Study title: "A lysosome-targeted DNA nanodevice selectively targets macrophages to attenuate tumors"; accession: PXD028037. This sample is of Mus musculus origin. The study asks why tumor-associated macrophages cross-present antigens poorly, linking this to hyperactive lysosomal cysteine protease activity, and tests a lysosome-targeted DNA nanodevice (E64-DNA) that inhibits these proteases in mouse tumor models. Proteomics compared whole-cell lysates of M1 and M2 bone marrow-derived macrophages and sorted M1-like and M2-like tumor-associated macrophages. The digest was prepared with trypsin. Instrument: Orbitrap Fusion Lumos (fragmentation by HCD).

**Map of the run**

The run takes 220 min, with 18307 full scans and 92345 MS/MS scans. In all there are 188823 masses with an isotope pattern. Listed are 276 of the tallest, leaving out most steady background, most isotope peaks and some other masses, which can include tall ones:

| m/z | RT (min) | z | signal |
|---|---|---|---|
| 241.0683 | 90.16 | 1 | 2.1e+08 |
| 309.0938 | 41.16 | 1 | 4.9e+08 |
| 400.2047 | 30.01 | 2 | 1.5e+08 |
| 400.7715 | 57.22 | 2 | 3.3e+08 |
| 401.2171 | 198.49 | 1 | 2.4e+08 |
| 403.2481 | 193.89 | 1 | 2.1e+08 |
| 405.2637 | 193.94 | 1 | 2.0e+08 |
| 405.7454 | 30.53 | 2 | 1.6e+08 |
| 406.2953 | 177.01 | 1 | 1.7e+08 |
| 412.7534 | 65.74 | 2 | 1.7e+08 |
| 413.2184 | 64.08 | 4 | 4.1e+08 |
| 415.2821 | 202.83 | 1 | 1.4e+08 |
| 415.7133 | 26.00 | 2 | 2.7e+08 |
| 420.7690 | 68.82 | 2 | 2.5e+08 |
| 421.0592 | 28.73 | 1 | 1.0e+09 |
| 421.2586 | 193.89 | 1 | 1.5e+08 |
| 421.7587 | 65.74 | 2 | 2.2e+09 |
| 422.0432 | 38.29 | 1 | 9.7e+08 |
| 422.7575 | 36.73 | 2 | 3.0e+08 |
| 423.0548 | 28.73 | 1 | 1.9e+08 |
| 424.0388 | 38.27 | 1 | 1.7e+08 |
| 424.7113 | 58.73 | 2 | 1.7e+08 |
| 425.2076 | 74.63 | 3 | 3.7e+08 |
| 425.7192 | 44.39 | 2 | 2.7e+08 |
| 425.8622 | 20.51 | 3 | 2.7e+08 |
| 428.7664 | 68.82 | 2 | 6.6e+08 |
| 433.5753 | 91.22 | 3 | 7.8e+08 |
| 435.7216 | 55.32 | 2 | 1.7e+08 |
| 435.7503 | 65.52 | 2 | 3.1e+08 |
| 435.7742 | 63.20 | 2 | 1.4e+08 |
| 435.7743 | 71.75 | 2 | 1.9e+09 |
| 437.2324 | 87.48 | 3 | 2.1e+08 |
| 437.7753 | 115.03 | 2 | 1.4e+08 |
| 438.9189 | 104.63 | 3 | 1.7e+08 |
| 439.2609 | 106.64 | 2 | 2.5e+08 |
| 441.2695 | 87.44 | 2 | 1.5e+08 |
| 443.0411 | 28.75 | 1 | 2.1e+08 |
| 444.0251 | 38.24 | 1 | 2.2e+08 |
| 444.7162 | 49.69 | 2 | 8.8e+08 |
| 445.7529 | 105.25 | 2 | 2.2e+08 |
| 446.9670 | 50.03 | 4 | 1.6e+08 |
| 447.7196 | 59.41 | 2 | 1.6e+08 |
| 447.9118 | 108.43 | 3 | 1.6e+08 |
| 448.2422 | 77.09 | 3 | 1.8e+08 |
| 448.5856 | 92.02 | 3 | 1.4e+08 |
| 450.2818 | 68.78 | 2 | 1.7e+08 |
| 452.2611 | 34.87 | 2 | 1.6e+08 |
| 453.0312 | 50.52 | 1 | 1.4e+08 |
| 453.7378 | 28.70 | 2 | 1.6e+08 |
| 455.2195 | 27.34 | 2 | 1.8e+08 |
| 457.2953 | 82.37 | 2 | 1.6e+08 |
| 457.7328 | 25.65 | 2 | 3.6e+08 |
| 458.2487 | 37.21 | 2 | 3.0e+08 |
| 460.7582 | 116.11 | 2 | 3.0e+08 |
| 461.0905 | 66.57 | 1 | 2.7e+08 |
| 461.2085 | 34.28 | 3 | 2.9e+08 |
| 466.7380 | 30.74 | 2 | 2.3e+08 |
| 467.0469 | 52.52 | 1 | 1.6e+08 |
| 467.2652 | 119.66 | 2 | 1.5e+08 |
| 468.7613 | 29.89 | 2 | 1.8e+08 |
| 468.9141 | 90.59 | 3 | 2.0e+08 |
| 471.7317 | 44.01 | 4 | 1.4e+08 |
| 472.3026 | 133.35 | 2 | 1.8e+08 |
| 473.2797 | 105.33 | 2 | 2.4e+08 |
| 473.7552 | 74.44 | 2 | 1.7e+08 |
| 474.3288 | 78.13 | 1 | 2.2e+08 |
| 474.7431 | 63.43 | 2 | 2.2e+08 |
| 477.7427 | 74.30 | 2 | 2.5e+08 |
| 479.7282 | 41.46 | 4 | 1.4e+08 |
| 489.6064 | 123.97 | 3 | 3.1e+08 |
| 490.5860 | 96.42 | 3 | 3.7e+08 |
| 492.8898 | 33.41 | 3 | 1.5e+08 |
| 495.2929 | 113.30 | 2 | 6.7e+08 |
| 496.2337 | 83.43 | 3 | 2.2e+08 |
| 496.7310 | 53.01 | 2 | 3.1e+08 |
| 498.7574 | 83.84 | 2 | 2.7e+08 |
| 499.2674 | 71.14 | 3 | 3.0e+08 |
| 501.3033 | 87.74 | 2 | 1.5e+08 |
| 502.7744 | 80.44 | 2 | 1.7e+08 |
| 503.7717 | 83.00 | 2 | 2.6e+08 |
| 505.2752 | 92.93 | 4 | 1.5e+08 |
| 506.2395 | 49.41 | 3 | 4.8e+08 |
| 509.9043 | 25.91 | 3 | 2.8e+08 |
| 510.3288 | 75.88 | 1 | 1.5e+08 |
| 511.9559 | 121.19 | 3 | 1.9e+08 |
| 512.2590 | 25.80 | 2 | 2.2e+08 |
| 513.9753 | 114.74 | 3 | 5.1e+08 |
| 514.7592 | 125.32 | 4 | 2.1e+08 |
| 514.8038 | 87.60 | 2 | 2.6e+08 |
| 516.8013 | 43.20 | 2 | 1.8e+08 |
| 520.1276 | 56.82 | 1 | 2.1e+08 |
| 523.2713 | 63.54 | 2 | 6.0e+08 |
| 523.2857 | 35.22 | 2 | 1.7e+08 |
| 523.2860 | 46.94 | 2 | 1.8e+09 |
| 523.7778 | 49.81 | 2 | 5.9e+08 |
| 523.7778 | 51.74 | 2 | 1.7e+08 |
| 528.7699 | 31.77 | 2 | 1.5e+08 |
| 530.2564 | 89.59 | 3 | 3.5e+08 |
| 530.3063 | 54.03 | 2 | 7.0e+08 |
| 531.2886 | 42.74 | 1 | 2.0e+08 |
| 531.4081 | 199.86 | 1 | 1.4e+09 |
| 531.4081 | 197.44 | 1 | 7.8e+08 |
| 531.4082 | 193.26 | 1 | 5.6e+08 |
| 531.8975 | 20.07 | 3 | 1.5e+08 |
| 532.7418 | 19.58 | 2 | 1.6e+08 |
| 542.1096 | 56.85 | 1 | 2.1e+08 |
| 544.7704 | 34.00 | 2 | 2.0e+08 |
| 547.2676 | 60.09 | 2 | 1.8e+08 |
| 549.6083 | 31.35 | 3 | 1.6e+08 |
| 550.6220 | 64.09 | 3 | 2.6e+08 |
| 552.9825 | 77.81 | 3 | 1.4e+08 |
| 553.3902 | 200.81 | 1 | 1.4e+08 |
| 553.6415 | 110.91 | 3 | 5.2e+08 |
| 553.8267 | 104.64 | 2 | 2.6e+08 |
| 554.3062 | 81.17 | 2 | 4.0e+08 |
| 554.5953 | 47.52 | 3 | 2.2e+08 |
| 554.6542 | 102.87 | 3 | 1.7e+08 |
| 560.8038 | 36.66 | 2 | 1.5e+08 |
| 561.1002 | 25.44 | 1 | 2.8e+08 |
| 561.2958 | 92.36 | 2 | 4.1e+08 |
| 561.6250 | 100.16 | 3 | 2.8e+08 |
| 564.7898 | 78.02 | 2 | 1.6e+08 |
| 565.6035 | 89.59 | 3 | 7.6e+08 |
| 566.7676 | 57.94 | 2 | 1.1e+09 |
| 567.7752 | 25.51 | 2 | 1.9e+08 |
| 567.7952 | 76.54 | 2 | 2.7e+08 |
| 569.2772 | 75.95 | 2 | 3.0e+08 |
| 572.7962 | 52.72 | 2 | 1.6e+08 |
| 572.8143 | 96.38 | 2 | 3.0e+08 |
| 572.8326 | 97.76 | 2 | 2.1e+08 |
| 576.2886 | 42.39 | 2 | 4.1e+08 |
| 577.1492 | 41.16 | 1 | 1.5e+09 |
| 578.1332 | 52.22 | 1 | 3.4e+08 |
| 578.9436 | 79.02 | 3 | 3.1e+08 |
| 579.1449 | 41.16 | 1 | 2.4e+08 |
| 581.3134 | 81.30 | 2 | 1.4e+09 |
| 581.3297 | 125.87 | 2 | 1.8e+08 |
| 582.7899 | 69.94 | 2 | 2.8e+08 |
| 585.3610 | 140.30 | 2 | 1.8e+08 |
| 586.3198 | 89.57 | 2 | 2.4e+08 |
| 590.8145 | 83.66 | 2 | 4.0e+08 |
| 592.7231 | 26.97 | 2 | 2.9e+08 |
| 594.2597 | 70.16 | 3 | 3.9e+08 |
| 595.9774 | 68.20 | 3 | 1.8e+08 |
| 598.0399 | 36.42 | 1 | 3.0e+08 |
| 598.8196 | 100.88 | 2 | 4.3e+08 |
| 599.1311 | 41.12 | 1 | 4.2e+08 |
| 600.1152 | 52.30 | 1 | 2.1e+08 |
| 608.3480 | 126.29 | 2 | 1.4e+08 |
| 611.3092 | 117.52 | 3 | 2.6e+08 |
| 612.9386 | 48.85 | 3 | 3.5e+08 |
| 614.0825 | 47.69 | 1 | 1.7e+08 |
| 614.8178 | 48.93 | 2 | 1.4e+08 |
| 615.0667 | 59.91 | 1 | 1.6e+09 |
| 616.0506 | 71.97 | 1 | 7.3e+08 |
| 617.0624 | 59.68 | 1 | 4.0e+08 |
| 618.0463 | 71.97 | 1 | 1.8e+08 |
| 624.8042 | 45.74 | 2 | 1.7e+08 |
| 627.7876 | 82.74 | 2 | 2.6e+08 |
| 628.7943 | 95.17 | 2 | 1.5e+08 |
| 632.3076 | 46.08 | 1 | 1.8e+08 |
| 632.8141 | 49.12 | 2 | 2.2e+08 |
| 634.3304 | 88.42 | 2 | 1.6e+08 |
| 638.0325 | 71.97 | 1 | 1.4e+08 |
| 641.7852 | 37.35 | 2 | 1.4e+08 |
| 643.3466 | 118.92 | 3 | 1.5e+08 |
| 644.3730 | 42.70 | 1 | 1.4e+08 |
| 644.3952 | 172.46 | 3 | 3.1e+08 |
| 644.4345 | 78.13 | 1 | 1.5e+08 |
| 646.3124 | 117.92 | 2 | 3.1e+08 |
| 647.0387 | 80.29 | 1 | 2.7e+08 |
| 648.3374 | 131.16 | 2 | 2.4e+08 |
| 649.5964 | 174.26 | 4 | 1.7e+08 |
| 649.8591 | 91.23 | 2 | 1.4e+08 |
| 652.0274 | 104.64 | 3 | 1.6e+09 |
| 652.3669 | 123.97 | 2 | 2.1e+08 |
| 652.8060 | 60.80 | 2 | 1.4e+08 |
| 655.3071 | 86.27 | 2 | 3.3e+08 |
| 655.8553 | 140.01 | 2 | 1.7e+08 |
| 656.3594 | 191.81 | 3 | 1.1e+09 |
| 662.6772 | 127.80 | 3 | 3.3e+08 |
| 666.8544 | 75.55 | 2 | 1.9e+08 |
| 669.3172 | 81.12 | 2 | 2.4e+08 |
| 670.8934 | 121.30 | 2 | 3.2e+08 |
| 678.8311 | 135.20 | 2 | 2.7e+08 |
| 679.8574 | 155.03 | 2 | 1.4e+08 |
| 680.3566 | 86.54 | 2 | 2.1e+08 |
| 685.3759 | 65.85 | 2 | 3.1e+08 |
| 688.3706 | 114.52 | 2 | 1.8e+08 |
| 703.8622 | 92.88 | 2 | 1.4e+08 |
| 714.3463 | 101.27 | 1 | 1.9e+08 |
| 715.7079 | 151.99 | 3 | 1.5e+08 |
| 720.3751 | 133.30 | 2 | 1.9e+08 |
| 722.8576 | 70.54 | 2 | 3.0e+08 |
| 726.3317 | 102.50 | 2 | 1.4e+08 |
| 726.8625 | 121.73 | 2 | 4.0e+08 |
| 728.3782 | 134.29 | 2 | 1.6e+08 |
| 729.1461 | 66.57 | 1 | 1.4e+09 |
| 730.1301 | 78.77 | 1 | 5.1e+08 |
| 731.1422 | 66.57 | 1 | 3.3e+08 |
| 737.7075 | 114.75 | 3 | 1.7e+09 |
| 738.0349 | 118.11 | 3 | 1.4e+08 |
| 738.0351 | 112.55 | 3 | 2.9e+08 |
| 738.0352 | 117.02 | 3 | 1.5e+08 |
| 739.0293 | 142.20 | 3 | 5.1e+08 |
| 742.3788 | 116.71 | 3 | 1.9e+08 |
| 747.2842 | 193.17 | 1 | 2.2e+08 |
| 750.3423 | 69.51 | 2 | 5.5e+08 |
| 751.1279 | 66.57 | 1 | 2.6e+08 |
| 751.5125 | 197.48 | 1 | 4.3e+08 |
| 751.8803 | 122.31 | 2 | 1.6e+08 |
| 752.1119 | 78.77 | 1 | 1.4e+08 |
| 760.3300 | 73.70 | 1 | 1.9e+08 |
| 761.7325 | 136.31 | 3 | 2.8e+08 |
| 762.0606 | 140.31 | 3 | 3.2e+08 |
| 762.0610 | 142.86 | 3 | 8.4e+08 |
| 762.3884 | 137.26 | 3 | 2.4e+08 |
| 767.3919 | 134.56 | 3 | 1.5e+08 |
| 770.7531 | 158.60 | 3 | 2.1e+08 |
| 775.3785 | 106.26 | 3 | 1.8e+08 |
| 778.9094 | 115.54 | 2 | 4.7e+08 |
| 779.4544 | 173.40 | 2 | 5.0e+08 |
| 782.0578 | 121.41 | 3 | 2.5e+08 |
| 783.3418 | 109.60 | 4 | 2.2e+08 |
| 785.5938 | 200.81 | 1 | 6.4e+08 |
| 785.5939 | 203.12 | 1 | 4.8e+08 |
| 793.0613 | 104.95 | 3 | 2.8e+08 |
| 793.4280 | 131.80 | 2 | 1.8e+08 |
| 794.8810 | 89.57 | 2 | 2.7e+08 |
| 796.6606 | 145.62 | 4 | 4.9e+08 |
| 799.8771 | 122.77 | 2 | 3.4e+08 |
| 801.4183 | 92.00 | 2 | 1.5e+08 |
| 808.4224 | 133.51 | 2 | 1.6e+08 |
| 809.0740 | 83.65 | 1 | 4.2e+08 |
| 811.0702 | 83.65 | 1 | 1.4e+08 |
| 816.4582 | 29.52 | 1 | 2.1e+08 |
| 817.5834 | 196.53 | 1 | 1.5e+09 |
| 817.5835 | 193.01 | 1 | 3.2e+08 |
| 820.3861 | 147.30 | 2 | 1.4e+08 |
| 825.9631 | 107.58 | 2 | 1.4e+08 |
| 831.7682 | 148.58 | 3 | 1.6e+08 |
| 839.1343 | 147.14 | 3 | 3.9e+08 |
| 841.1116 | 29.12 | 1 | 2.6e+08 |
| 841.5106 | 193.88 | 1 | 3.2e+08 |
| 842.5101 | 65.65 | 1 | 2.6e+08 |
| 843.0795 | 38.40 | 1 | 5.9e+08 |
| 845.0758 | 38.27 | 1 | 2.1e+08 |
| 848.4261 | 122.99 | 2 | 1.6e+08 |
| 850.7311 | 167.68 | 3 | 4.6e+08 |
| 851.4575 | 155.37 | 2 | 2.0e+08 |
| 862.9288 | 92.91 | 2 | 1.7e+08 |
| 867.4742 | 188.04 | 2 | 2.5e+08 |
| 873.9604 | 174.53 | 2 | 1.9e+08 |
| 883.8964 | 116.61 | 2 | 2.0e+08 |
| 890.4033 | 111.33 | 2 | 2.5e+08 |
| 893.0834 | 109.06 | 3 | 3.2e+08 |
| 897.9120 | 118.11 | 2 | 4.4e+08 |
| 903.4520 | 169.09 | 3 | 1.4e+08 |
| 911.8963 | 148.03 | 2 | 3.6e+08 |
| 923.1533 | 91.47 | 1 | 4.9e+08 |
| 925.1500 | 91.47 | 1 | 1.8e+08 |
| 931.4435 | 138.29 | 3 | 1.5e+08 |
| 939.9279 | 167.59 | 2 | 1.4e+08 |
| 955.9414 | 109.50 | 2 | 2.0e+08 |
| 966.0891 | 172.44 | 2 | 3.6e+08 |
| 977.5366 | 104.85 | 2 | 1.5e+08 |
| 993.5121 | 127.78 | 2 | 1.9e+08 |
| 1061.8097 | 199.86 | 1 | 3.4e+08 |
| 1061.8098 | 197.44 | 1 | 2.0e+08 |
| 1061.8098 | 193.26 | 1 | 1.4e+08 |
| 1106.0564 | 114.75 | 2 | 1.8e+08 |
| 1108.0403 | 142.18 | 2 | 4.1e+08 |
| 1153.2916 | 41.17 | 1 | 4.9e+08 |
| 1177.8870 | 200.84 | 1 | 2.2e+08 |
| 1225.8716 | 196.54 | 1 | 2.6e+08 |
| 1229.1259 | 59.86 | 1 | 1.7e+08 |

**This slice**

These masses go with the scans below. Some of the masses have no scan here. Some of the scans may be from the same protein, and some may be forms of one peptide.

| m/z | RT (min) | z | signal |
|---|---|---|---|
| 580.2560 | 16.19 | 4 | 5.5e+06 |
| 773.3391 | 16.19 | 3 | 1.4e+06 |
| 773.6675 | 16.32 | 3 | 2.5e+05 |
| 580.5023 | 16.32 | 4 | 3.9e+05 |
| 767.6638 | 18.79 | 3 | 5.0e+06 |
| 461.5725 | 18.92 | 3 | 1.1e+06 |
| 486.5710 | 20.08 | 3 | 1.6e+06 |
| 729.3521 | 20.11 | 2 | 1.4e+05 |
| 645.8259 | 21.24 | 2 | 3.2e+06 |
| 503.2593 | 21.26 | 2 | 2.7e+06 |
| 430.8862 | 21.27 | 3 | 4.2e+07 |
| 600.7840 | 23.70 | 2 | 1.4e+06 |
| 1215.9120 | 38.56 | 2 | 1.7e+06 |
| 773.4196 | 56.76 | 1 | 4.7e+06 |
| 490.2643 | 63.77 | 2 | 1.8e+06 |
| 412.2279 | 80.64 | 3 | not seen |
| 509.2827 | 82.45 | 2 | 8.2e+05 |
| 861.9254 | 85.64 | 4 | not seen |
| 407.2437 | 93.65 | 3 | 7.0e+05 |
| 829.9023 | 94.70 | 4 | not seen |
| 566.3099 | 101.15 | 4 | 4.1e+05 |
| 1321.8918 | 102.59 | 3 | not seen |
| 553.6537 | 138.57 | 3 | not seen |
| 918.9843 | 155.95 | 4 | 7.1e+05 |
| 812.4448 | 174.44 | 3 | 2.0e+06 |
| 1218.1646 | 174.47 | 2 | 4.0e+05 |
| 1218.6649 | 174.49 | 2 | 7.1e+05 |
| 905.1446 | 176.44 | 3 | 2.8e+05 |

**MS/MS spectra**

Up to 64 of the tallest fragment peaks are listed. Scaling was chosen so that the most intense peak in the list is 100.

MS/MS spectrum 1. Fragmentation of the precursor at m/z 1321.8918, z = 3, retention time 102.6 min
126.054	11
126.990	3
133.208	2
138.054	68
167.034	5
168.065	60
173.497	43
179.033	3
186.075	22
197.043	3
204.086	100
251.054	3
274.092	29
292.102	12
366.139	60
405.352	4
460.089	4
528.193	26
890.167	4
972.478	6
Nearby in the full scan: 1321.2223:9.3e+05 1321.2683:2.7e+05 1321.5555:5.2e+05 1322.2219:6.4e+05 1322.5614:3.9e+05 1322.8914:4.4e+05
Rank 1: not identified

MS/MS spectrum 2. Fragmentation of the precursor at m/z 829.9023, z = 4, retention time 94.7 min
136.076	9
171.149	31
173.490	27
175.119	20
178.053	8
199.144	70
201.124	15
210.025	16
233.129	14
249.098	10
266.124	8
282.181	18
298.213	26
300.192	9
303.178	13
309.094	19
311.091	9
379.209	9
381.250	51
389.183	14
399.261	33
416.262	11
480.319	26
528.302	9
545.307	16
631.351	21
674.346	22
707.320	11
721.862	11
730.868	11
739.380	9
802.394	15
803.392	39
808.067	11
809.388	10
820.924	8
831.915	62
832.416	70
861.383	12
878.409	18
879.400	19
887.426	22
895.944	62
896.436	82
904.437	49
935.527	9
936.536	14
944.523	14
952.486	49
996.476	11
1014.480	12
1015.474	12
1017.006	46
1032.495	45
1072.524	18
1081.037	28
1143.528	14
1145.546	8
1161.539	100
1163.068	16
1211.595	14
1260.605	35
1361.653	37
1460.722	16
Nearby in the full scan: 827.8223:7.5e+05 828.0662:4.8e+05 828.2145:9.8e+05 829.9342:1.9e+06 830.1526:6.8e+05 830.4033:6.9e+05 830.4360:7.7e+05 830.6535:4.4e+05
Rank 1: QHIAETESPYQELQGQRPEVYSDLNTQR
Confidence: very high, 99%
From: TYRO protein tyrosine kinase-binding protein (Tyrobp, O54885)
Fragment annotation: y1 at 175.12, y2 at 303.18, y5 at 631.35, y8 at 996.48, y12(2+) at 739.38, y14(2+) at 831.92, y15(2+) at 895.94, y16(2+) at 952.49, y17(2+) at 1017.01, y18(2+) at 1081.04, b2 at 266.12, b3 at 379.21, b12(2+) at 707.32, y12-NH3 at 1460.72, y12-NH3(2+) at 730.87, y15-NH3(2+) at 887.43, y18-NH3(2+) at 1072.52, b2-NH3 at 249.10, b8-H2O at 878.41, int. PYQ at 389.18, immonium Y at 136.08, y14(2+) 13C at 832.42
Likely co-fragmented peptide: VVVTVEQTEEELQR [z=2] - b2 at 199.14, b3 at 298.21, b4 at 399.26, y3 at 416.26, y4 at 545.31, y5 at 674.35, y6 at 803.39, y7 at 904.44, y8 at 1032.50, y9 at 1161.54, y10 at 1260.61, y11 at 1361.65

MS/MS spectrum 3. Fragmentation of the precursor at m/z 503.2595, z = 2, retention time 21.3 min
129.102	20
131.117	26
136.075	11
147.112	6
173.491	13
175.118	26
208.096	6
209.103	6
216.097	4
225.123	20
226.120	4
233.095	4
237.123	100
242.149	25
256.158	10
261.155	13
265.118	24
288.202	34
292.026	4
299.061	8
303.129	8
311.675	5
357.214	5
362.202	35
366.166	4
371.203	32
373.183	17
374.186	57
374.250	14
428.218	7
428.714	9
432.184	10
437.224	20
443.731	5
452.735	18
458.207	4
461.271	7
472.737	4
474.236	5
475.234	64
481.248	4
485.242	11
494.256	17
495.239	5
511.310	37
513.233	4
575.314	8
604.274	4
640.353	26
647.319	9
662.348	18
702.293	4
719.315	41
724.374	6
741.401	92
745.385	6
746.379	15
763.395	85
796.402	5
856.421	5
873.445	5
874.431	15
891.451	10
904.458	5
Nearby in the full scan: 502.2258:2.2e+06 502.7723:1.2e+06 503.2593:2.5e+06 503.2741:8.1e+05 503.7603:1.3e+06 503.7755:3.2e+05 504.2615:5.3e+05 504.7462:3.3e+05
Rank 1: TYTEHAKR
Confidence: very high, 99%
From: Histone H4 (H4c1, P62806)
Fragment annotation: y1 at 175.12, y3 at 374.25, y4 at 511.31, y4(2+) at 256.16, y5 at 640.35, y6 at 741.40, y6(2+) at 371.20, y7 at 904.46, y7(2+) at 452.74, b2 at 265.12, b3 at 366.17, y5-H2O(2+) at 311.68, y6-NH3 at 724.37, y6-H2O(2+) at 362.20, y7-H2O(2+) at 443.73, a2 at 237.12, prec-H2O(2+) at 494.26, int. HA at 209.10, immonium Y at 136.08

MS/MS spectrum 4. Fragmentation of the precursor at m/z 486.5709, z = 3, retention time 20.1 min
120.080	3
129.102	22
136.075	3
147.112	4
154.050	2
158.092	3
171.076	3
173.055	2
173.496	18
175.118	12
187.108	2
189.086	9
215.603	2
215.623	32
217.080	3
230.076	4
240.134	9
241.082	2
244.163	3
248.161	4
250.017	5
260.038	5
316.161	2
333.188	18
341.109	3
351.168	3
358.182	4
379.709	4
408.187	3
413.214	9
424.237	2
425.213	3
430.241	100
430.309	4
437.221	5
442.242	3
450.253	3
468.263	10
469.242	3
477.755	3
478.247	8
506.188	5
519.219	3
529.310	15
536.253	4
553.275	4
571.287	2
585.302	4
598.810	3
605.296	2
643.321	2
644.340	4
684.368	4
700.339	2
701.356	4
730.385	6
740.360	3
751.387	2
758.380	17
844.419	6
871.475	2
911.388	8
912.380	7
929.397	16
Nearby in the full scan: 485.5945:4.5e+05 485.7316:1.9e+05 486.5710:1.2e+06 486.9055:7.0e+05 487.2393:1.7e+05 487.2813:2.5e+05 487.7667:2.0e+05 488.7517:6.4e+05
Rank 1: EKANQEGGDVPGTR
Confidence: very high, 99%
From: Low density lipoprotein receptor adapter protein 1 (Ldlrap1, Q8C142)
Fragment annotation: y1 at 175.12, y3 at 333.19, y4 at 430.24, y4(2+) at 215.62, y5 at 529.31, y6 at 644.34, y7 at 701.36, y8 at 758.38, b5 at 571.29, b6 at 700.34, b9 at 929.40, y1-NH3 at 158.09, y3-NH3 at 316.16, y4-NH3 at 413.21, y8-H2O at 740.36, b2-H2O at 240.13, b4-H2O at 425.21, b5-H2O at 553.28, b9-H2O at 911.39, b9-NH3 at 912.38, int. GD at 173.06, int. GGD at 230.08, int. KANQ at 442.24

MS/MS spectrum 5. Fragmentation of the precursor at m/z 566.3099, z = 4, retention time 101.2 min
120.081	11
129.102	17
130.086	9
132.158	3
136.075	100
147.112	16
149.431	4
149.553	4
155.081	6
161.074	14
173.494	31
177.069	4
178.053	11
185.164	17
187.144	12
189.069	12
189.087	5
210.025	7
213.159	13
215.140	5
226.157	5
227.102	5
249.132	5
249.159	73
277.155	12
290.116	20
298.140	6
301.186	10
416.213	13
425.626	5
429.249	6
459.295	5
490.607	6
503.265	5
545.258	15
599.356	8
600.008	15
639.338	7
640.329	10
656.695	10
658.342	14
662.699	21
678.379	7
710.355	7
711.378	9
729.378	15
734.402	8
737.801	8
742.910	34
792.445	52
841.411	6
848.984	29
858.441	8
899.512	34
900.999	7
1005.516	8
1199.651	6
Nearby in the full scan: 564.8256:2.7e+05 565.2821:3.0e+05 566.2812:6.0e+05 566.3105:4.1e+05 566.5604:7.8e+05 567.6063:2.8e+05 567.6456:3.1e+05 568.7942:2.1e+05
Rank 1: YLGMTLVERPKGEELSAAAVK
Confidence: high, 90%
From: Low density lipoprotein receptor adapter protein 1 (Ldlrap1, Q8C142)
Fragment annotation: y1 at 147.11, y5 at 459.30, y12 at 1199.65, y13(2+) at 678.38, y14(2+) at 742.91, y15(2+) at 792.45, y16(2+) at 848.98, y17(2+) at 899.51, y17(3+) at 600.01, y19(3+) at 662.70, b2 at 277.16, y1-H2O at 129.10, y1-NH3 at 130.09, y14-NH3(2+) at 734.40, b13-NH3(2+) at 729.38, a2 at 249.16, int. GM-CO at 161.07, int. LV-CO at 185.16, int. TL-CO at 187.14, int. GM at 189.07, int. LV at 213.16, int. TL at 215.14, int. PK at 226.16, int. GMT at 290.12, immonium Y at 136.08

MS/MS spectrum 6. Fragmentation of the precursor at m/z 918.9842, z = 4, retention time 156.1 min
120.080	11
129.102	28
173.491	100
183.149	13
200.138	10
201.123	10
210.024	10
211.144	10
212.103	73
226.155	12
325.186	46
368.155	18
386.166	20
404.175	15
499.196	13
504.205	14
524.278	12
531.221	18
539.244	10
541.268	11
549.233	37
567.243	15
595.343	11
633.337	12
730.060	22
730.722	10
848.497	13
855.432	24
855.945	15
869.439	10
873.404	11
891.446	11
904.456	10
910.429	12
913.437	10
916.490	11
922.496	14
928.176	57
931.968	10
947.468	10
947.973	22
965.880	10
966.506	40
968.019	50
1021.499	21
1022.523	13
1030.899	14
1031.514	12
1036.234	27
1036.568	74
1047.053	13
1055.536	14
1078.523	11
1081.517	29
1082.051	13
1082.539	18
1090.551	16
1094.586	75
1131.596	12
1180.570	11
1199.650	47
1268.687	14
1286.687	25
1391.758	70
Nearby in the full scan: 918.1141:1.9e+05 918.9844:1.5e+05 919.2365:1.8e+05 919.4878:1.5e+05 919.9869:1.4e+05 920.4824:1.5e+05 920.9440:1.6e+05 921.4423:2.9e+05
Rank 1: SSGATYPNIPLSSPLPGVPKPIFATVDGQEKFETK
Confidence: high, 90%
From: Mitochondrial-processing peptidase subunit alpha (Pmpca, Q9DC61)
Fragment annotation: y4 at 524.28, y8 at 966.51, y9 at 1081.52, y9(2+) at 541.27, y10 at 1180.57, y15(2+) at 855.43, y17(2+) at 968.02, y20(2+) at 1094.59, y20(3+) at 730.06, y22(2+) at 1199.65, y24(2+) at 1286.69, y26(2+) at 1391.76, y26(3+) at 928.18, y27(3+) at 965.88, y29(3+) at 1036.23, b5 at 404.18, b6 at 567.24, y1-H2O at 129.10, y7-H2O at 891.45, b5-H2O at 386.17, b6-H2O at 549.23, b9-H2O at 873.40, a6 at 539.24, int. IP-CO at 183.15, int. LS at 201.12, int. IP at 211.14, int. PN at 212.10, int. PK at 226.16, int. PNI at 325.19, int. PLSSPL at 595.34, immonium F at 120.08, y29(3+) 13C at 1036.57

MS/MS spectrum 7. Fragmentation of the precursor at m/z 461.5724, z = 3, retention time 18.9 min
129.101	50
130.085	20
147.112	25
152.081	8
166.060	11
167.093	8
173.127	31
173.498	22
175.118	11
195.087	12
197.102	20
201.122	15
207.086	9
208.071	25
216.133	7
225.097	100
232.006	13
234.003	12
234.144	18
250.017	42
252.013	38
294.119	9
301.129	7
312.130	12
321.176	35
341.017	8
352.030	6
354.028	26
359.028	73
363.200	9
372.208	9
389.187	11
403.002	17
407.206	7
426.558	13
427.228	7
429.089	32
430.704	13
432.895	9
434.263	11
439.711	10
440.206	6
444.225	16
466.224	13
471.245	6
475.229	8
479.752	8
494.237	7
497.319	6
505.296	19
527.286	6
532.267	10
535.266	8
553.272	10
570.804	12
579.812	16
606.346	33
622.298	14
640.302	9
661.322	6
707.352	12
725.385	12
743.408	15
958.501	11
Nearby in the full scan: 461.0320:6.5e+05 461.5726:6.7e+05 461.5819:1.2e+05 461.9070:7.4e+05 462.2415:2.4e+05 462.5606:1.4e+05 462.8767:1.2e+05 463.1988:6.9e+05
Rank 1: SHSLSQHTAISSK
Confidence: very high, 99%
From: Nuclear pore complex protein Nup153 (Nup153, E9Q3G8)
Fragment annotation: y1 at 147.11, y2 at 234.14, y3 at 321.18, y4 at 434.26, y5 at 505.30, y6 at 606.35, y7 at 743.41, y7(2+) at 372.21, y9 at 958.50, y9(2+) at 479.75, y11(2+) at 579.81, b2 at 225.10, b3 at 312.13, b6 at 640.30, b7(2+) at 389.19, b8(2+) at 439.71, b9(2+) at 475.23, y1-H2O at 129.10, y1-NH3 at 130.09, y2-H2O at 216.13, y7-H2O at 725.39, y7-H2O(2+) at 363.20, y8-H2O(2+) at 427.23, y9-NH3(2+) at 471.25, y10-H2O(2+) at 527.29, y11-H2O(2+) at 570.80, b2-H2O at 207.09, b3-H2O at 294.12, b4-H2O at 407.21, b5-H2O at 494.24, b6-H2O at 622.30, b8-H2O(2+) at 430.70, b9-H2O(2+) at 466.22, a2 at 197.10, int. SL-CO at 173.13, int. SL at 201.12

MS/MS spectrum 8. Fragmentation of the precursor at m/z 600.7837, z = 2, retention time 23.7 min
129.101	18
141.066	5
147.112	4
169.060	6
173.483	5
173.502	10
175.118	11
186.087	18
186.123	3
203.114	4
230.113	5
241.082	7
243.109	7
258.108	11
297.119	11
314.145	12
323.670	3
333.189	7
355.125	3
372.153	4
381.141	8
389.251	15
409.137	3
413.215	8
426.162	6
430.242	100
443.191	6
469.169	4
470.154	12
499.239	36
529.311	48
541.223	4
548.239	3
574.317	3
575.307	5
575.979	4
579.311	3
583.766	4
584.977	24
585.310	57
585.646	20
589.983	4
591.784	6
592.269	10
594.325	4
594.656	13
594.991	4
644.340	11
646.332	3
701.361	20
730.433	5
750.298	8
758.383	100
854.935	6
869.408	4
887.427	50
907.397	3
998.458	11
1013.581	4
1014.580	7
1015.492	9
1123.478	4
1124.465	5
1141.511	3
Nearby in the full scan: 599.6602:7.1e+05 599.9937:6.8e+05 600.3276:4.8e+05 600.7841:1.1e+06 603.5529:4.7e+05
Compared with scan 4, the neutral mass is about 257.14 Da lighter. The peaks in common include that scan's y1, y3, y4, y5, y6, y7 and y8. Moved by the same mass: scan 4's b5 to 314.15 (b3 here), b6 to 443.19 (b4 here).
Rank 1: ANQEGGDVPGTR
Confidence: very high, 99%
From: Low density lipoprotein receptor adapter protein 1 (Ldlrap1, Q8C142)
Fragment annotation: y1 at 175.12, y3 at 333.19, y4 at 430.24, y5 at 529.31, y6 at 644.34, y7 at 701.36, y8 at 758.38, y9 at 887.43, y10 at 1015.49, b2 at 186.09, b3 at 314.15, b4 at 443.19, y4-NH3 at 413.22, y9-H2O at 869.41, y10-NH3 at 998.46, y10-H2O(2+) at 499.24, b2-NH3 at 169.06, b3-NH3 at 297.12, b4-NH3 at 426.16, b10-H2O at 907.40, prec-H2O(2+) at 591.78, prec-NH3(2+) at 592.27, int. QE-CO at 230.11, int. NQ at 243.11, int. QE at 258.11, int. NQE at 372.15

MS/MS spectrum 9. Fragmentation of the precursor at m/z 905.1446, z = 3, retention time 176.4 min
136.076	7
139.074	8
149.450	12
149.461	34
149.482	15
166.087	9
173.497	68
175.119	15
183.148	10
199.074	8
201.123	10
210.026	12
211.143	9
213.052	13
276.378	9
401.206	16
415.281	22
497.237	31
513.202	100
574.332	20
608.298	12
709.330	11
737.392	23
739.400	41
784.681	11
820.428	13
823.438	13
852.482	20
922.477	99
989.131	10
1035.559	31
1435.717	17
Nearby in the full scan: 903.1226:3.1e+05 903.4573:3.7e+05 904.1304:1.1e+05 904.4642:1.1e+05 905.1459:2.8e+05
Rank 1: NPAETLLLSEPLNGDLLGQYSQLAR with an M+1 precursor
Confidence: high, 90%
Fragment annotation: y1 at 175.12, y5 at 574.33, y6 at 737.39, y8 at 922.48, y9 at 1035.56, b7 at 739.40, b8 at 852.48, b6-H2O at 608.30, int. PLNGD at 497.24, immonium Y at 136.08

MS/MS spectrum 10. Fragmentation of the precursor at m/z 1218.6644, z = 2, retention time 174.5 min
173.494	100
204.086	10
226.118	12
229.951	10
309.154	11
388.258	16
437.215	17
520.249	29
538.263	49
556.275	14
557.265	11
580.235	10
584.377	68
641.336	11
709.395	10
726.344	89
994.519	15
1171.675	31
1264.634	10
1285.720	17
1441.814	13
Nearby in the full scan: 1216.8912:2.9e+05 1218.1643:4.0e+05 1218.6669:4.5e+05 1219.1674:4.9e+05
Rank 1: AGPAGTTPELVGVNPETFLPVLQK with an M+1 precursor
Confidence: high, 90%
From: Two pore channel protein 2 (Tpcn2, Q8BWC0)
Fragment annotation: y3 at 388.26, y5 at 584.38, y10 at 1171.68, y11 at 1285.72, y13 at 1441.81, b3 at 226.12, b7 at 556.28, b11 at 994.52, b14 at 1264.63, b6-H2O at 437.22, b7-H2O at 538.26

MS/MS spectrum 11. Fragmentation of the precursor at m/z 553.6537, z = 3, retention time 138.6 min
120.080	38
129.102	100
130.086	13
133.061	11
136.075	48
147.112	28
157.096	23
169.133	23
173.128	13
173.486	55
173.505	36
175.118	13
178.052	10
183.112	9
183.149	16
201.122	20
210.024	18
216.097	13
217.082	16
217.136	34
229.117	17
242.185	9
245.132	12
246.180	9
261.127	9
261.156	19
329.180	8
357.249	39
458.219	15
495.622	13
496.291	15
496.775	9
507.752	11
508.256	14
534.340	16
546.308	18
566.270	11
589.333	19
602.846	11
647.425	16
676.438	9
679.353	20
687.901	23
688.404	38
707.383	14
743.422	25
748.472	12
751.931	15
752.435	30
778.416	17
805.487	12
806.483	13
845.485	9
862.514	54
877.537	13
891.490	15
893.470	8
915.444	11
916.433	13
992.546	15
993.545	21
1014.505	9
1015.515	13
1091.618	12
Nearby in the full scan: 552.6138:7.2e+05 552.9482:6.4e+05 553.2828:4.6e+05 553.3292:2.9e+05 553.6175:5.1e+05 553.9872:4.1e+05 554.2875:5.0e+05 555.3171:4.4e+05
Rank 1: GVQGIIVVNTEGIPIK with a sodium ion in place of a proton (+21.982 Da) (unlocalised)
Confidence: high, 90%
From: Dynein light chain roadblock-type 1 (Dynlrb1, P62627)
Fragment annotation: y1 at 147.11, y3 at 357.25, y8 at 893.47, y9 at 992.55, y9(2+) at 496.78, y10 at 1091.62, y10(2+) at 546.31, y11(2+) at 602.85, y13(2+) at 687.90, y14(2+) at 751.93, b2 at 157.10, y1-NH3 at 130.09, y2-H2O at 242.19, y14-NH3(2+) at 743.42, b8-H2O at 748.47, b9-H2O at 862.51, a2 at 129.10

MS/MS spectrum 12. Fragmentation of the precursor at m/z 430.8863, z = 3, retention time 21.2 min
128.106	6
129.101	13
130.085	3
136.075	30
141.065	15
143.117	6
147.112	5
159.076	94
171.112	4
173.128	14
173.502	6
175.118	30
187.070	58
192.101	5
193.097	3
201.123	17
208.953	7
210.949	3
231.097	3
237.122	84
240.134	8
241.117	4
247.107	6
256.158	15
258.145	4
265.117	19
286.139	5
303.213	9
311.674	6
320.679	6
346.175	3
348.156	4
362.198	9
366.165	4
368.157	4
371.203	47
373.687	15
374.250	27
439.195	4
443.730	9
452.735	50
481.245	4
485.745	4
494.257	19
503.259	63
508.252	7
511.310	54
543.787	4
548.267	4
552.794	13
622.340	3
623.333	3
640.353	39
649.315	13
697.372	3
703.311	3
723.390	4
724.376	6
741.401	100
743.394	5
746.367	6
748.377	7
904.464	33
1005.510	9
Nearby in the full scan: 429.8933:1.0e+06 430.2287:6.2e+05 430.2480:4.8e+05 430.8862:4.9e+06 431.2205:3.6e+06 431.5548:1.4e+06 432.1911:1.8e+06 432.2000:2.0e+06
Against scan 3, the neutral mass is about 285.13 Da heavier. The two peak together, so the shorter may have broken off the longer in the ion source. The peaks in common include scan 3's y3, y4, y4(2+), y5, y6, y6(2+), y7 and y7(2+).
Rank 1: DAVTYTEHAKR
Confidence: very high, 99%
From: Histone H4 (H4c1, P62806)
Fragment annotation: y1 at 175.12, y2 at 303.21, y3 at 374.25, y4 at 511.31, y4(2+) at 256.16, y5 at 640.35, y5(2+) at 320.68, y6 at 741.40, y6(2+) at 371.20, y7 at 904.46, y7(2+) at 452.74, y8 at 1005.51, y8(2+) at 503.26, y9(2+) at 552.79, b2 at 187.07, b3 at 286.14, y5-H2O at 622.34, y5-H2O(2+) at 311.67, y6-H2O at 723.39, y6-NH3 at 724.38, y6-H2O(2+) at 362.20, y7-H2O(2+) at 443.73, y8-H2O(2+) at 494.26, y9-H2O(2+) at 543.79, a2 at 159.08, a3 at 258.15, int. AV-CO at 143.12, int. AV at 171.11, int. VT-CO at 173.13, int. VT at 201.12, int. TE at 231.10, int. TY-CO at 237.12, int. TY-H2O at 247.11, int. TY at 265.12, int. TYT-H2O at 348.16, int. TYT at 366.17, int. TEH at 368.16, int. TEHA at 439.20, immonium Y at 136.08

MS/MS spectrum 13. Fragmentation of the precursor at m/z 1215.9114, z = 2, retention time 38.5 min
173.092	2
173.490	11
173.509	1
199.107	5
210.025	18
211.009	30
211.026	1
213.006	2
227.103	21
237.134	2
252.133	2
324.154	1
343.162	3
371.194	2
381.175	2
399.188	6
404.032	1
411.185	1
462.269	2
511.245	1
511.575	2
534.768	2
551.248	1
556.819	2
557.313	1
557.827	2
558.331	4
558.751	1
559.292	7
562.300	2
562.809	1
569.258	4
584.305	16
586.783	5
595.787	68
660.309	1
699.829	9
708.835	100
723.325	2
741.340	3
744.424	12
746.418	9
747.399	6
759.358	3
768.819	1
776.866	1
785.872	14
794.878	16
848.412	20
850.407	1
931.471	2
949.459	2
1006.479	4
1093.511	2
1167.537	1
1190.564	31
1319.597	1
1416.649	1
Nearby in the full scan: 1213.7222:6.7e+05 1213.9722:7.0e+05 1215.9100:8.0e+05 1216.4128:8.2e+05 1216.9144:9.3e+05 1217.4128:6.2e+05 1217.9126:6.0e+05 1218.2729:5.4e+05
Rank 1: no confident match

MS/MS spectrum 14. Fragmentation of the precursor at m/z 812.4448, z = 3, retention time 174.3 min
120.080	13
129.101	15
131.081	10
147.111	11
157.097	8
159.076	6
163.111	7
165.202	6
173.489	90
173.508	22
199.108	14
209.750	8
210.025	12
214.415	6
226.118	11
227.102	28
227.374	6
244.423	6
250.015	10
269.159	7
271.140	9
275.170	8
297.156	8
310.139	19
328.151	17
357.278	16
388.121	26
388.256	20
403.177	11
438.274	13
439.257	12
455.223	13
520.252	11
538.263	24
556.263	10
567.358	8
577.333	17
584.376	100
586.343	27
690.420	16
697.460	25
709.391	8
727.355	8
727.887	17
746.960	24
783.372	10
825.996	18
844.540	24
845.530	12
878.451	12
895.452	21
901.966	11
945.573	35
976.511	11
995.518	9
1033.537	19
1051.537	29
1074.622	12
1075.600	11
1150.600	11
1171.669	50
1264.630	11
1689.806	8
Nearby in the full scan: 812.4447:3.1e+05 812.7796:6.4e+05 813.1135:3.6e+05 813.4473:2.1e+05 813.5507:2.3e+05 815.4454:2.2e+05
Rank 1: AGPAGTTPELVGVNPETFLPVLQK
Confidence: very high, 99%
From: Two pore channel protein 2 (Tpcn2, Q8BWC0)
Fragment annotation: y1 at 147.11, y2 at 275.17, y3 at 388.26, y5 at 584.38, y6 at 697.46, y7 at 844.54, y8 at 945.57, y9 at 1074.62, y10 at 1171.67, y10(2+) at 586.34, b3 at 226.12, b4 at 297.16, b6 at 455.22, b7 at 556.26, b10 at 895.45, b12 at 1051.54, b13 at 1150.60, y1-H2O at 129.10, y5-NH3 at 567.36, y10-H2O(2+) at 577.33, b7-H2O at 538.26, b11-H2O at 976.51, b12-H2O at 1033.54, a4 at 269.16, int. GT-CO at 131.08, int. VG at 157.10, int. GT at 159.08, int. TP at 199.11, int. PE at 227.10, int. GVN at 271.14, int. TPE-H2O at 310.14, int. TPE at 328.15, int. PVLQ at 438.27, int. PELV at 439.26, immonium F at 120.08

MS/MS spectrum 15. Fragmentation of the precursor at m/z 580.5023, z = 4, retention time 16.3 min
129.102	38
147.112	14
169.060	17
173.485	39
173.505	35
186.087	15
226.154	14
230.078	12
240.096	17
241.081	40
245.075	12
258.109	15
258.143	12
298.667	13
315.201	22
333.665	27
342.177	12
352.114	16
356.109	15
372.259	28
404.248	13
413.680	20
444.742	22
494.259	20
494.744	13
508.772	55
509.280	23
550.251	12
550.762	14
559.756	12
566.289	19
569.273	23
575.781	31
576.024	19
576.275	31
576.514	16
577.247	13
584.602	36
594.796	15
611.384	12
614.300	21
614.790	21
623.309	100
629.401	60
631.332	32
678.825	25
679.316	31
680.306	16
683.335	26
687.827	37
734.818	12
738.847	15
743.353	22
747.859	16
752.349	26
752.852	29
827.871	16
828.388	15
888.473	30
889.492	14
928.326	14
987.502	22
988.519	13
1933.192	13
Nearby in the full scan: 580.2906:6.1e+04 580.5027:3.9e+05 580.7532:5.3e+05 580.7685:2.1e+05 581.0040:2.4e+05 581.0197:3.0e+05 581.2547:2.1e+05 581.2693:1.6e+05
Rank 1: ANEEDEQEEGGDGASGDPKKEK
Confidence: very high, 99%
From: 28 kDa heat- and acid-stable phosphoprotein (Pdap1, Q3UHX2)
Fragment annotation: y1 at 147.11, y3 at 404.25, y5 at 629.40, y5(2+) at 315.20, y8 at 888.47, y8(2+) at 444.74, y10(2+) at 508.77, y11(2+) at 566.29, y12(2+) at 594.80, y13(2+) at 623.31, y14(2+) at 687.83, y15(2+) at 752.35, b2 at 186.09, y1-H2O at 129.10, y2-H2O at 258.14, y5-H2O at 611.38, y13-H2O(2+) at 614.30, y13-NH3(2+) at 614.79, y14-H2O(2+) at 678.83, y14-NH3(2+) at 679.32, y15-H2O(2+) at 743.35, b2-NH3 at 169.06, b8-NH3 at 928.33, int. PK at 226.15, int. GGD at 230.08, int. EQ-H2O at 240.10, int. ED at 245.08, int. EQ at 258.11, y15(2+) 13C at 752.85

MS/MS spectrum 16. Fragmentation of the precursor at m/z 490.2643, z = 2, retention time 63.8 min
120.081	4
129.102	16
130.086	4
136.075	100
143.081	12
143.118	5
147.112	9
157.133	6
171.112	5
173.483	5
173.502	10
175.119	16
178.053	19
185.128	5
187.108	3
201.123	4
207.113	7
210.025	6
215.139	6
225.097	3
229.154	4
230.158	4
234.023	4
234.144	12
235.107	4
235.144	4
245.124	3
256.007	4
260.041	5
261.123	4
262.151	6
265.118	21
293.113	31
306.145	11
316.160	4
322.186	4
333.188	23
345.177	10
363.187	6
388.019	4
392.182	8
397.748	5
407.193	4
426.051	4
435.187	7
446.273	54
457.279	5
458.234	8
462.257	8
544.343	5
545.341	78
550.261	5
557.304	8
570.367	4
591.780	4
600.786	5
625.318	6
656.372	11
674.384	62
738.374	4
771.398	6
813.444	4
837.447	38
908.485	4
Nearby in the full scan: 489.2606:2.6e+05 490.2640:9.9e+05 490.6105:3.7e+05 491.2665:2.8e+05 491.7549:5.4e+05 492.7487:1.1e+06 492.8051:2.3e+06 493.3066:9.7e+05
Rank 1: AAYEVLASR
Confidence: very high, 99%
From: Two pore channel protein 2 (Tpcn2, Q8BWC0)
Fragment annotation: y1 at 175.12, y2 at 262.15, y3 at 333.19, y4 at 446.27, y5 at 545.34, y6 at 674.38, y7 at 837.45, y8 at 908.49, b2 at 143.08, b3 at 306.15, b4 at 435.19, y2-NH3 at 245.12, y3-NH3 at 316.16, y6-H2O at 656.37, a4 at 407.19, int. LA-CO at 157.13, int. LA at 185.13, int. AY-CO at 207.11, int. AY at 235.11, int. YE-CO at 265.12, int. YE at 293.11, int. YEV at 392.18, immonium Y at 136.08
Likely co-fragmented peptide: NKITLQDVVSHSK [z=3] - y1 at 147.11, y2 at 234.14, b4 at 457.28, y4 at 458.23, y5 at 557.30, y7 at 771.40, b7 at 813.44

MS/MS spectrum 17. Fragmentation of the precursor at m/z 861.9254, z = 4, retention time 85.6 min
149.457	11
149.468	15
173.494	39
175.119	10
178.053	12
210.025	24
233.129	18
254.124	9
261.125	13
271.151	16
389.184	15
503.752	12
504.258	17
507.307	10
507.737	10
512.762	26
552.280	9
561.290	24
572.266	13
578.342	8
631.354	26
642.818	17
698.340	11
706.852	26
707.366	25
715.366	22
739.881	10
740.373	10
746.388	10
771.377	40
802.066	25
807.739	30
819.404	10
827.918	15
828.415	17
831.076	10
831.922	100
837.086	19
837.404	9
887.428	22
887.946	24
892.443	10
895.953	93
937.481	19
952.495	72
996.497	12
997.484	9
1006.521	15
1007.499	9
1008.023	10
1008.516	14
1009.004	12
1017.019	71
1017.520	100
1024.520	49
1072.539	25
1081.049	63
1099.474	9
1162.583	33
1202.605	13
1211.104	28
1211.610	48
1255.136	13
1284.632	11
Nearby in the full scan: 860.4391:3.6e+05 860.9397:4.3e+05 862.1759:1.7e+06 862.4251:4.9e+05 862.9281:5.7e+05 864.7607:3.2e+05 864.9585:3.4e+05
Against scan 2, this peptide measures about 128.09 Da heavier. Shared peaks include scan 2's y1, y5, y8, y14(2+), y15(2+), y16(2+), y17(2+) and y18(2+). Moved by the same mass, divided by the ion's charge: that scan's b3 to 507.31 (b4 here), b12(2+) to 771.38 (b13(2+) here).
Rank 1: KQHIAETESPYQELQGQRPEVYSDLNTQR
Confidence: high, 90%
From: TYRO protein tyrosine kinase-binding protein (Tyrobp, O54885)
Fragment annotation: y1 at 175.12, y5 at 631.35, y6 at 746.39, y8 at 996.50, y14(2+) at 831.92, y15(2+) at 895.95, y16(2+) at 952.50, y17(2+) at 1017.02, y18(2+) at 1081.05, y19(2+) at 1162.58, y20(2+) at 1211.10, y20(3+) at 807.74, b4 at 507.31, b5 at 578.34, b8 at 937.48, b9 at 1024.52, b9(2+) at 512.76, b10(2+) at 561.29, b11 at 1284.63, b11(2+) at 642.82, b12(2+) at 706.85, b13(2+) at 771.38, b14(2+) at 827.92, b14(3+) at 552.28, y15-NH3(2+) at 887.43, y17-H2O(2+) at 1008.02, y17-NH3(2+) at 1008.52, y18-NH3(2+) at 1072.54, y20-NH3(2+) at 1202.61, b9-H2O at 1006.52, b9-NH3 at 1007.50, b9-H2O(2+) at 503.75, b12-NH3(2+) at 698.34, b14-NH3(2+) at 819.40, int. PY-CO at 233.13, int. PY at 261.13, int. PYQ at 389.18, b14(2+) 13C at 828.42, y17(2+) 13C at 1017.52, y20(2+) 13C at 1211.61

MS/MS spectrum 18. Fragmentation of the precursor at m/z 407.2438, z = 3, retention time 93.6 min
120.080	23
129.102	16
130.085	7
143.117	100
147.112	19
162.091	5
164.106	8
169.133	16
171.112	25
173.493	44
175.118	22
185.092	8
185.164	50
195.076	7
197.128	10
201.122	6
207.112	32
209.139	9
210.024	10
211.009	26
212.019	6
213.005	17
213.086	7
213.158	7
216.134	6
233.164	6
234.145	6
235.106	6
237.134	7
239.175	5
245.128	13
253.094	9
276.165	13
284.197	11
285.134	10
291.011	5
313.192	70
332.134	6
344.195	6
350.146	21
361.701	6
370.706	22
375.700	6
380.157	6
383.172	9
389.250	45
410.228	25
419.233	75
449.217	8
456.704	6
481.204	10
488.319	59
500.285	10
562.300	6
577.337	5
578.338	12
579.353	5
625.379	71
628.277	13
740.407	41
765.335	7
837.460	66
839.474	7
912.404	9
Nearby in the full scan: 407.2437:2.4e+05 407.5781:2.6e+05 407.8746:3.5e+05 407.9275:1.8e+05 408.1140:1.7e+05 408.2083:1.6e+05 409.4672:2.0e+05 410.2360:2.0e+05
Rank 1: GLLVPDHVITR
Confidence: very high, 99%
From: Adenylate kinase 4, mitochondrial (Ak4, Q9WUR9)
Fragment annotation: y1 at 175.12, y2 at 276.17, y3 at 389.25, y4 at 488.32, y5 at 625.38, y5(2+) at 313.19, y6 at 740.41, y6(2+) at 370.71, y7 at 837.46, y7(2+) at 419.23, b2 at 171.11, b3 at 284.20, y6-H2O(2+) at 361.70, y7-H2O(2+) at 410.23, b6-H2O at 577.34, a2 at 143.12, int. VP-CO at 169.13, int. PD-CO at 185.09, int. LV-CO at 185.16, int. VP at 197.13, int. HV-CO at 209.14, int. PD at 213.09, int. LV at 213.16, int. HV at 237.13, int. DH at 253.09, int. PDH at 350.15, int. VPDH at 449.22, int. PDHVI at 562.30
Likely co-fragmented peptide: LPVFHFC(cam)SSK [z=3] - y1 at 147.11, y2 at 234.15, y4 at 481.20, y5 at 628.28, y6 at 765.34, y7 at 912.40

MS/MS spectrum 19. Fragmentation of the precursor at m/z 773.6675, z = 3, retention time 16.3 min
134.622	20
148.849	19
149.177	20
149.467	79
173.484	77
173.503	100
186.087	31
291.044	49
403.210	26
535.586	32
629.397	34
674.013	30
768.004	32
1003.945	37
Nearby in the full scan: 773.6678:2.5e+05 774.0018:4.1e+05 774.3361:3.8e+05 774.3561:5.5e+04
Rank 1: ANEEDEQEEGGDGASGDPKKEK
Confidence: low, 60%
From: 28 kDa heat- and acid-stable phosphoprotein (Pdap1, Q3UHX2), if the peptide is right
Fragment annotation: y5 at 629.40, b2 at 186.09, prec-NH3(3+) at 768.00

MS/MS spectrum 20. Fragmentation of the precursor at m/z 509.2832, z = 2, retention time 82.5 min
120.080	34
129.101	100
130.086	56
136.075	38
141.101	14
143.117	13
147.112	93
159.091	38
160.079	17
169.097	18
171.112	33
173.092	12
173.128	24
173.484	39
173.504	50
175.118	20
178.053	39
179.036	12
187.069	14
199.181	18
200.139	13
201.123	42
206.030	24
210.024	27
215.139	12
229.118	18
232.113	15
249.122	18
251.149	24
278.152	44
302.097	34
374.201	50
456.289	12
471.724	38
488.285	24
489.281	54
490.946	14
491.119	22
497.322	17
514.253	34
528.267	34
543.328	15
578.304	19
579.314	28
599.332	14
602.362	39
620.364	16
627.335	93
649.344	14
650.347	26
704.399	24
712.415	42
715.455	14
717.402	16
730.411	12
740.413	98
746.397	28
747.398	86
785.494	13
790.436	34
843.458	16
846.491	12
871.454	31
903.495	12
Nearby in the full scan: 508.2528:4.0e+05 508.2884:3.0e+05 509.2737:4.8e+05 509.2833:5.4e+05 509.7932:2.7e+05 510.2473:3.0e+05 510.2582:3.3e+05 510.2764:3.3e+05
Rank 1: MRPELIMK
Confidence: high, 95%
From: V-type proton ATPase 16 kDa proteolipid subunit c (Atp6v0c, P63082)
Fragment annotation: y1 at 147.11, y2 at 278.15, y6 at 730.41, b4 at 514.25, b5 at 627.34, b6 at 740.41, b7 at 871.45, y1-H2O at 129.10, y1-NH3 at 130.09, y6-H2O at 712.42, a5 at 599.33, a7 at 843.46

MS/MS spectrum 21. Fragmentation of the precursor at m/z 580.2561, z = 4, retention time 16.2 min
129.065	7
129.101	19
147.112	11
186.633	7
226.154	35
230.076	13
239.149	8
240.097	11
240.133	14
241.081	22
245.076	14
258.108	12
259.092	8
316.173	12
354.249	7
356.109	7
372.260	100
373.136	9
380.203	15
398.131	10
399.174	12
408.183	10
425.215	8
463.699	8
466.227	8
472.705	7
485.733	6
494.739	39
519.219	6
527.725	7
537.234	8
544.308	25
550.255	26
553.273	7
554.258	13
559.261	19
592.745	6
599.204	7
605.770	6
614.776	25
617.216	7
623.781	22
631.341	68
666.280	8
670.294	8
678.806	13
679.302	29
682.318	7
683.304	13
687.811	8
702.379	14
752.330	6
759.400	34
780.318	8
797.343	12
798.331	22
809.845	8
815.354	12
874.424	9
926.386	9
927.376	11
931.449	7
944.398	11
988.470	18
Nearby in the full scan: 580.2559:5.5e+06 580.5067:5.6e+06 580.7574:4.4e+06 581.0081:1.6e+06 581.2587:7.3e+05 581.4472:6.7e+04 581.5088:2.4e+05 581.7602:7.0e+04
Rank 1: QKANEEDEQEEGGDGASGDPKK
Confidence: very high, 99%
From: 28 kDa heat- and acid-stable phosphoprotein (Pdap1, Q3UHX2)
Fragment annotation: y1 at 147.11, y3 at 372.26, y3(2+) at 186.63, y5 at 544.31, y6 at 631.34, y6(2+) at 316.17, y7 at 702.38, y8 at 759.40, y8(2+) at 380.20, y9 at 874.42, y10 at 931.45, y10(2+) at 466.23, y11 at 988.47, y11(2+) at 494.74, y12(2+) at 559.26, y13(2+) at 623.78, y14(2+) at 687.81, y15(2+) at 752.33, y16(2+) at 809.85, b7 at 815.35, b7(2+) at 408.18, b8 at 944.40, b8(2+) at 472.71, b14(2+) at 780.32, y1-H2O at 129.10, y3-H2O at 354.25, y11-H2O(2+) at 485.73, y12-H2O(2+) at 550.26, y13-H2O(2+) at 614.78, y14-H2O(2+) at 678.81, y14-NH3(2+) at 679.30, b2-H2O at 239.15, b2-NH3 at 240.13, b4-NH3 at 425.22, b5-H2O at 553.27, b5-NH3 at 554.26, b6-H2O at 682.32, b6-NH3 at 683.30, b7-H2O at 797.34, b7-NH3 at 798.33, b7-H2O(2+) at 399.17, b8-H2O at 926.39, b8-NH3 at 927.38, b8-H2O(2+) at 463.70, b9-H2O(2+) at 527.73, b10-NH3(2+) at 592.75, int. GA at 129.07, int. PK at 226.15, int. GGD at 230.08, int. EQ-H2O at 240.10, int. EE-H2O at 241.08, int. ED at 245.08, int. EQ at 258.11, int. EE at 259.09, int. NEE at 373.14

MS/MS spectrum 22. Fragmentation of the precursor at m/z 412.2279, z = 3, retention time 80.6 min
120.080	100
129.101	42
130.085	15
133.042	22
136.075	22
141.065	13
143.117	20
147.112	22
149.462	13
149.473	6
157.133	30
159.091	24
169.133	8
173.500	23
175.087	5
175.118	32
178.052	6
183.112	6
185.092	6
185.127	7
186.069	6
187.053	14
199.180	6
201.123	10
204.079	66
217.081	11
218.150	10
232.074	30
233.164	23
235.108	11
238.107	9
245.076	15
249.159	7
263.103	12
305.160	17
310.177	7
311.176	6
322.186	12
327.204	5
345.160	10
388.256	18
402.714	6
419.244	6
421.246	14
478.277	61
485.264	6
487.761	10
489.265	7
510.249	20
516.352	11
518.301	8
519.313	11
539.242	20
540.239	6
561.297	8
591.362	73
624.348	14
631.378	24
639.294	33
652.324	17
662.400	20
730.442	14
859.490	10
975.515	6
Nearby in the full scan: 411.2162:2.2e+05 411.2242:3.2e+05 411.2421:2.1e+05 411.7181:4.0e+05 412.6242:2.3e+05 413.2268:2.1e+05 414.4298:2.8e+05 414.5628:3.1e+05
Rank 1: LFDEVDKGLAK
Confidence: very high, 99%
From: Two pore channel protein 2 (Tpcn2, Q8BWC0)
Fragment annotation: y1 at 147.11, y2 at 218.15, y4 at 388.26, y5 at 516.35, y6 at 631.38, y7 at 730.44, y8 at 859.49, y9(2+) at 487.76, y10(2+) at 561.30, y1-H2O at 129.10, y1-NH3 at 130.09, y2-NH3 at 201.12, y8-H2O(2+) at 421.25, a2 at 233.16, immonium F at 120.08
Likely co-fragmented peptide: C(cam)ALGVFR [z=2] - y1 at 175.12, b2 at 232.07, y2 at 322.19, b3 at 345.16, y4 at 478.28, y5 at 591.36, y6 at 662.40

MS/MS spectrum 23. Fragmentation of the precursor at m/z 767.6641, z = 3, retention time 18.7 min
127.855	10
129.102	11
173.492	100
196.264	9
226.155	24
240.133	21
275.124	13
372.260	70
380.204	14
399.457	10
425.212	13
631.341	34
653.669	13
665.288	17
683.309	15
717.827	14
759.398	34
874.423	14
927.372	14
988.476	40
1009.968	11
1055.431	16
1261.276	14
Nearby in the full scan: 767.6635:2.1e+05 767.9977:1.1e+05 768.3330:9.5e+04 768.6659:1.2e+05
Against scan 21, the neutral mass is about 17.02 Da lighter. The peaks in common include scan 21's y3, y6, y8, y8(2+), y9 and y11. Shifted by that mass: that scan's b8 to 927.37.
Rank 1: (pyro)-QKANEEDEQEEGGDGASGDPKK
Confidence: high, 90%
From: 28 kDa heat- and acid-stable phosphoprotein (Pdap1, Q3UHX2)
Fragment annotation: y3 at 372.26, y6 at 631.34, y8 at 759.40, y8(2+) at 380.20, y9 at 874.42, y11 at 988.48, b2 at 240.13, b4 at 425.21, b6 at 683.31, b8 at 927.37, b9 at 1055.43, y1-H2O at 129.10, b6-H2O at 665.29, int. PK at 226.16

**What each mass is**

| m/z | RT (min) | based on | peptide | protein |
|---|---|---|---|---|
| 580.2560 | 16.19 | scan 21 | QKANEEDEQEEGGDGASGDPKK | Pdap1 |
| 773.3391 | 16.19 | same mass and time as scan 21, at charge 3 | QKANEEDEQEEGGDGASGDPKK | Pdap1 |
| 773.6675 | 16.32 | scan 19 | ANEEDEQEEGGDGASGDPKKEK (uncertain) | Pdap1, if the peptide is right |
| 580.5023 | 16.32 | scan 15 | ANEEDEQEEGGDGASGDPKKEK | Pdap1 |
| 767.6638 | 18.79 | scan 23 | (pyro)-QKANEEDEQEEGGDGASGDPKK | Pdap1 |
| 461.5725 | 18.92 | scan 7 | SHSLSQHTAISSK | Nup153 |
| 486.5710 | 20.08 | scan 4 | EKANQEGGDVPGTR | Ldlrap1 |
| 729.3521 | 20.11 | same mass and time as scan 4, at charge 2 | EKANQEGGDVPGTR | Ldlrap1 |
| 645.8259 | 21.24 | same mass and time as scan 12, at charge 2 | DAVTYTEHAKR | H4c1 |
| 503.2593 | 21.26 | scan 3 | TYTEHAKR | H4c1 |
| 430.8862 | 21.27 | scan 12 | DAVTYTEHAKR | H4c1 |
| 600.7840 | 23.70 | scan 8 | ANQEGGDVPGTR | Ldlrap1 |
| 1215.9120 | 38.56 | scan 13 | unknown | - |
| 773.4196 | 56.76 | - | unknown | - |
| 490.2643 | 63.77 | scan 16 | AAYEVLASR | Tpcn2 |
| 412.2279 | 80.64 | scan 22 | LFDEVDKGLAK | Tpcn2 |
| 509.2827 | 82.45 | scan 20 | MRPELIMK | Atp6v0c |
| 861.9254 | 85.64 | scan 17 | KQHIAETESPYQELQGQRPEVYSDLNTQR | Tyrobp |
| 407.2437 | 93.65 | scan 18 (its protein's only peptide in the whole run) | GLLVPDHVITR | Ak4 (rests on one peptide) |
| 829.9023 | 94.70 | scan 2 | QHIAETESPYQELQGQRPEVYSDLNTQR | Tyrobp |
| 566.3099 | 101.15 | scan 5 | YLGMTLVERPKGEELSAAAVK | Ldlrap1 |
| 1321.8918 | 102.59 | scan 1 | unknown | - |
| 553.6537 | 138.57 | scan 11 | GVQGIIVVNTEGIPIK + a sodium ion in place of a proton (+21.982 Da) (site open) | Dynlrb1 |
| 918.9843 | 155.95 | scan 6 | SSGATYPNIPLSSPLPGVPKPIFATVDGQEKFETK | Pmpca |
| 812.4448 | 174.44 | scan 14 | AGPAGTTPELVGVNPETFLPVLQK | Tpcn2 |
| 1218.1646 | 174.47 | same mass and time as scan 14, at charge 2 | AGPAGTTPELVGVNPETFLPVLQK | Tpcn2 |
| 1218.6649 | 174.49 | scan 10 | AGPAGTTPELVGVNPETFLPVLQK with an M+1 precursor | Tpcn2 |
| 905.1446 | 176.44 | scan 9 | NPAETLLLSEPLNGDLLGQYSQLAR with an M+1 precursor | - |

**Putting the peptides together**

- Scans 2 and 17: 2 peptides of TYRO protein tyrosine kinase-binding protein (Tyrobp, O54885). These scans cover residues 82-110 of its 114 residues.
- Scans 3 and 12: 2 peptides of Histone H4 (H4c1, P62806). These scans cover residues 69-79 of its 103 residues.
- Scans 4, 5 and 8: 3 peptides of Low density lipoprotein receptor adapter protein 1 (Ldlrap1, Q8C142). These scans cover residues 51-71 and 182-195 of its 308 residues.
- Scans 10, 14, 16 and 22: 3 peptides of Two pore channel protein 2 (Tpcn2, Q8BWC0). These scans cover residues 320-352 and 383-393 of its 731 residues.
- Scans 15, 21 and 23: 2 peptides of 28 kDa heat- and acid-stable phosphoprotein (Pdap1, Q3UHX2). These scans cover residues 32-55 of its 181 residues. Scan 19 may belong here too.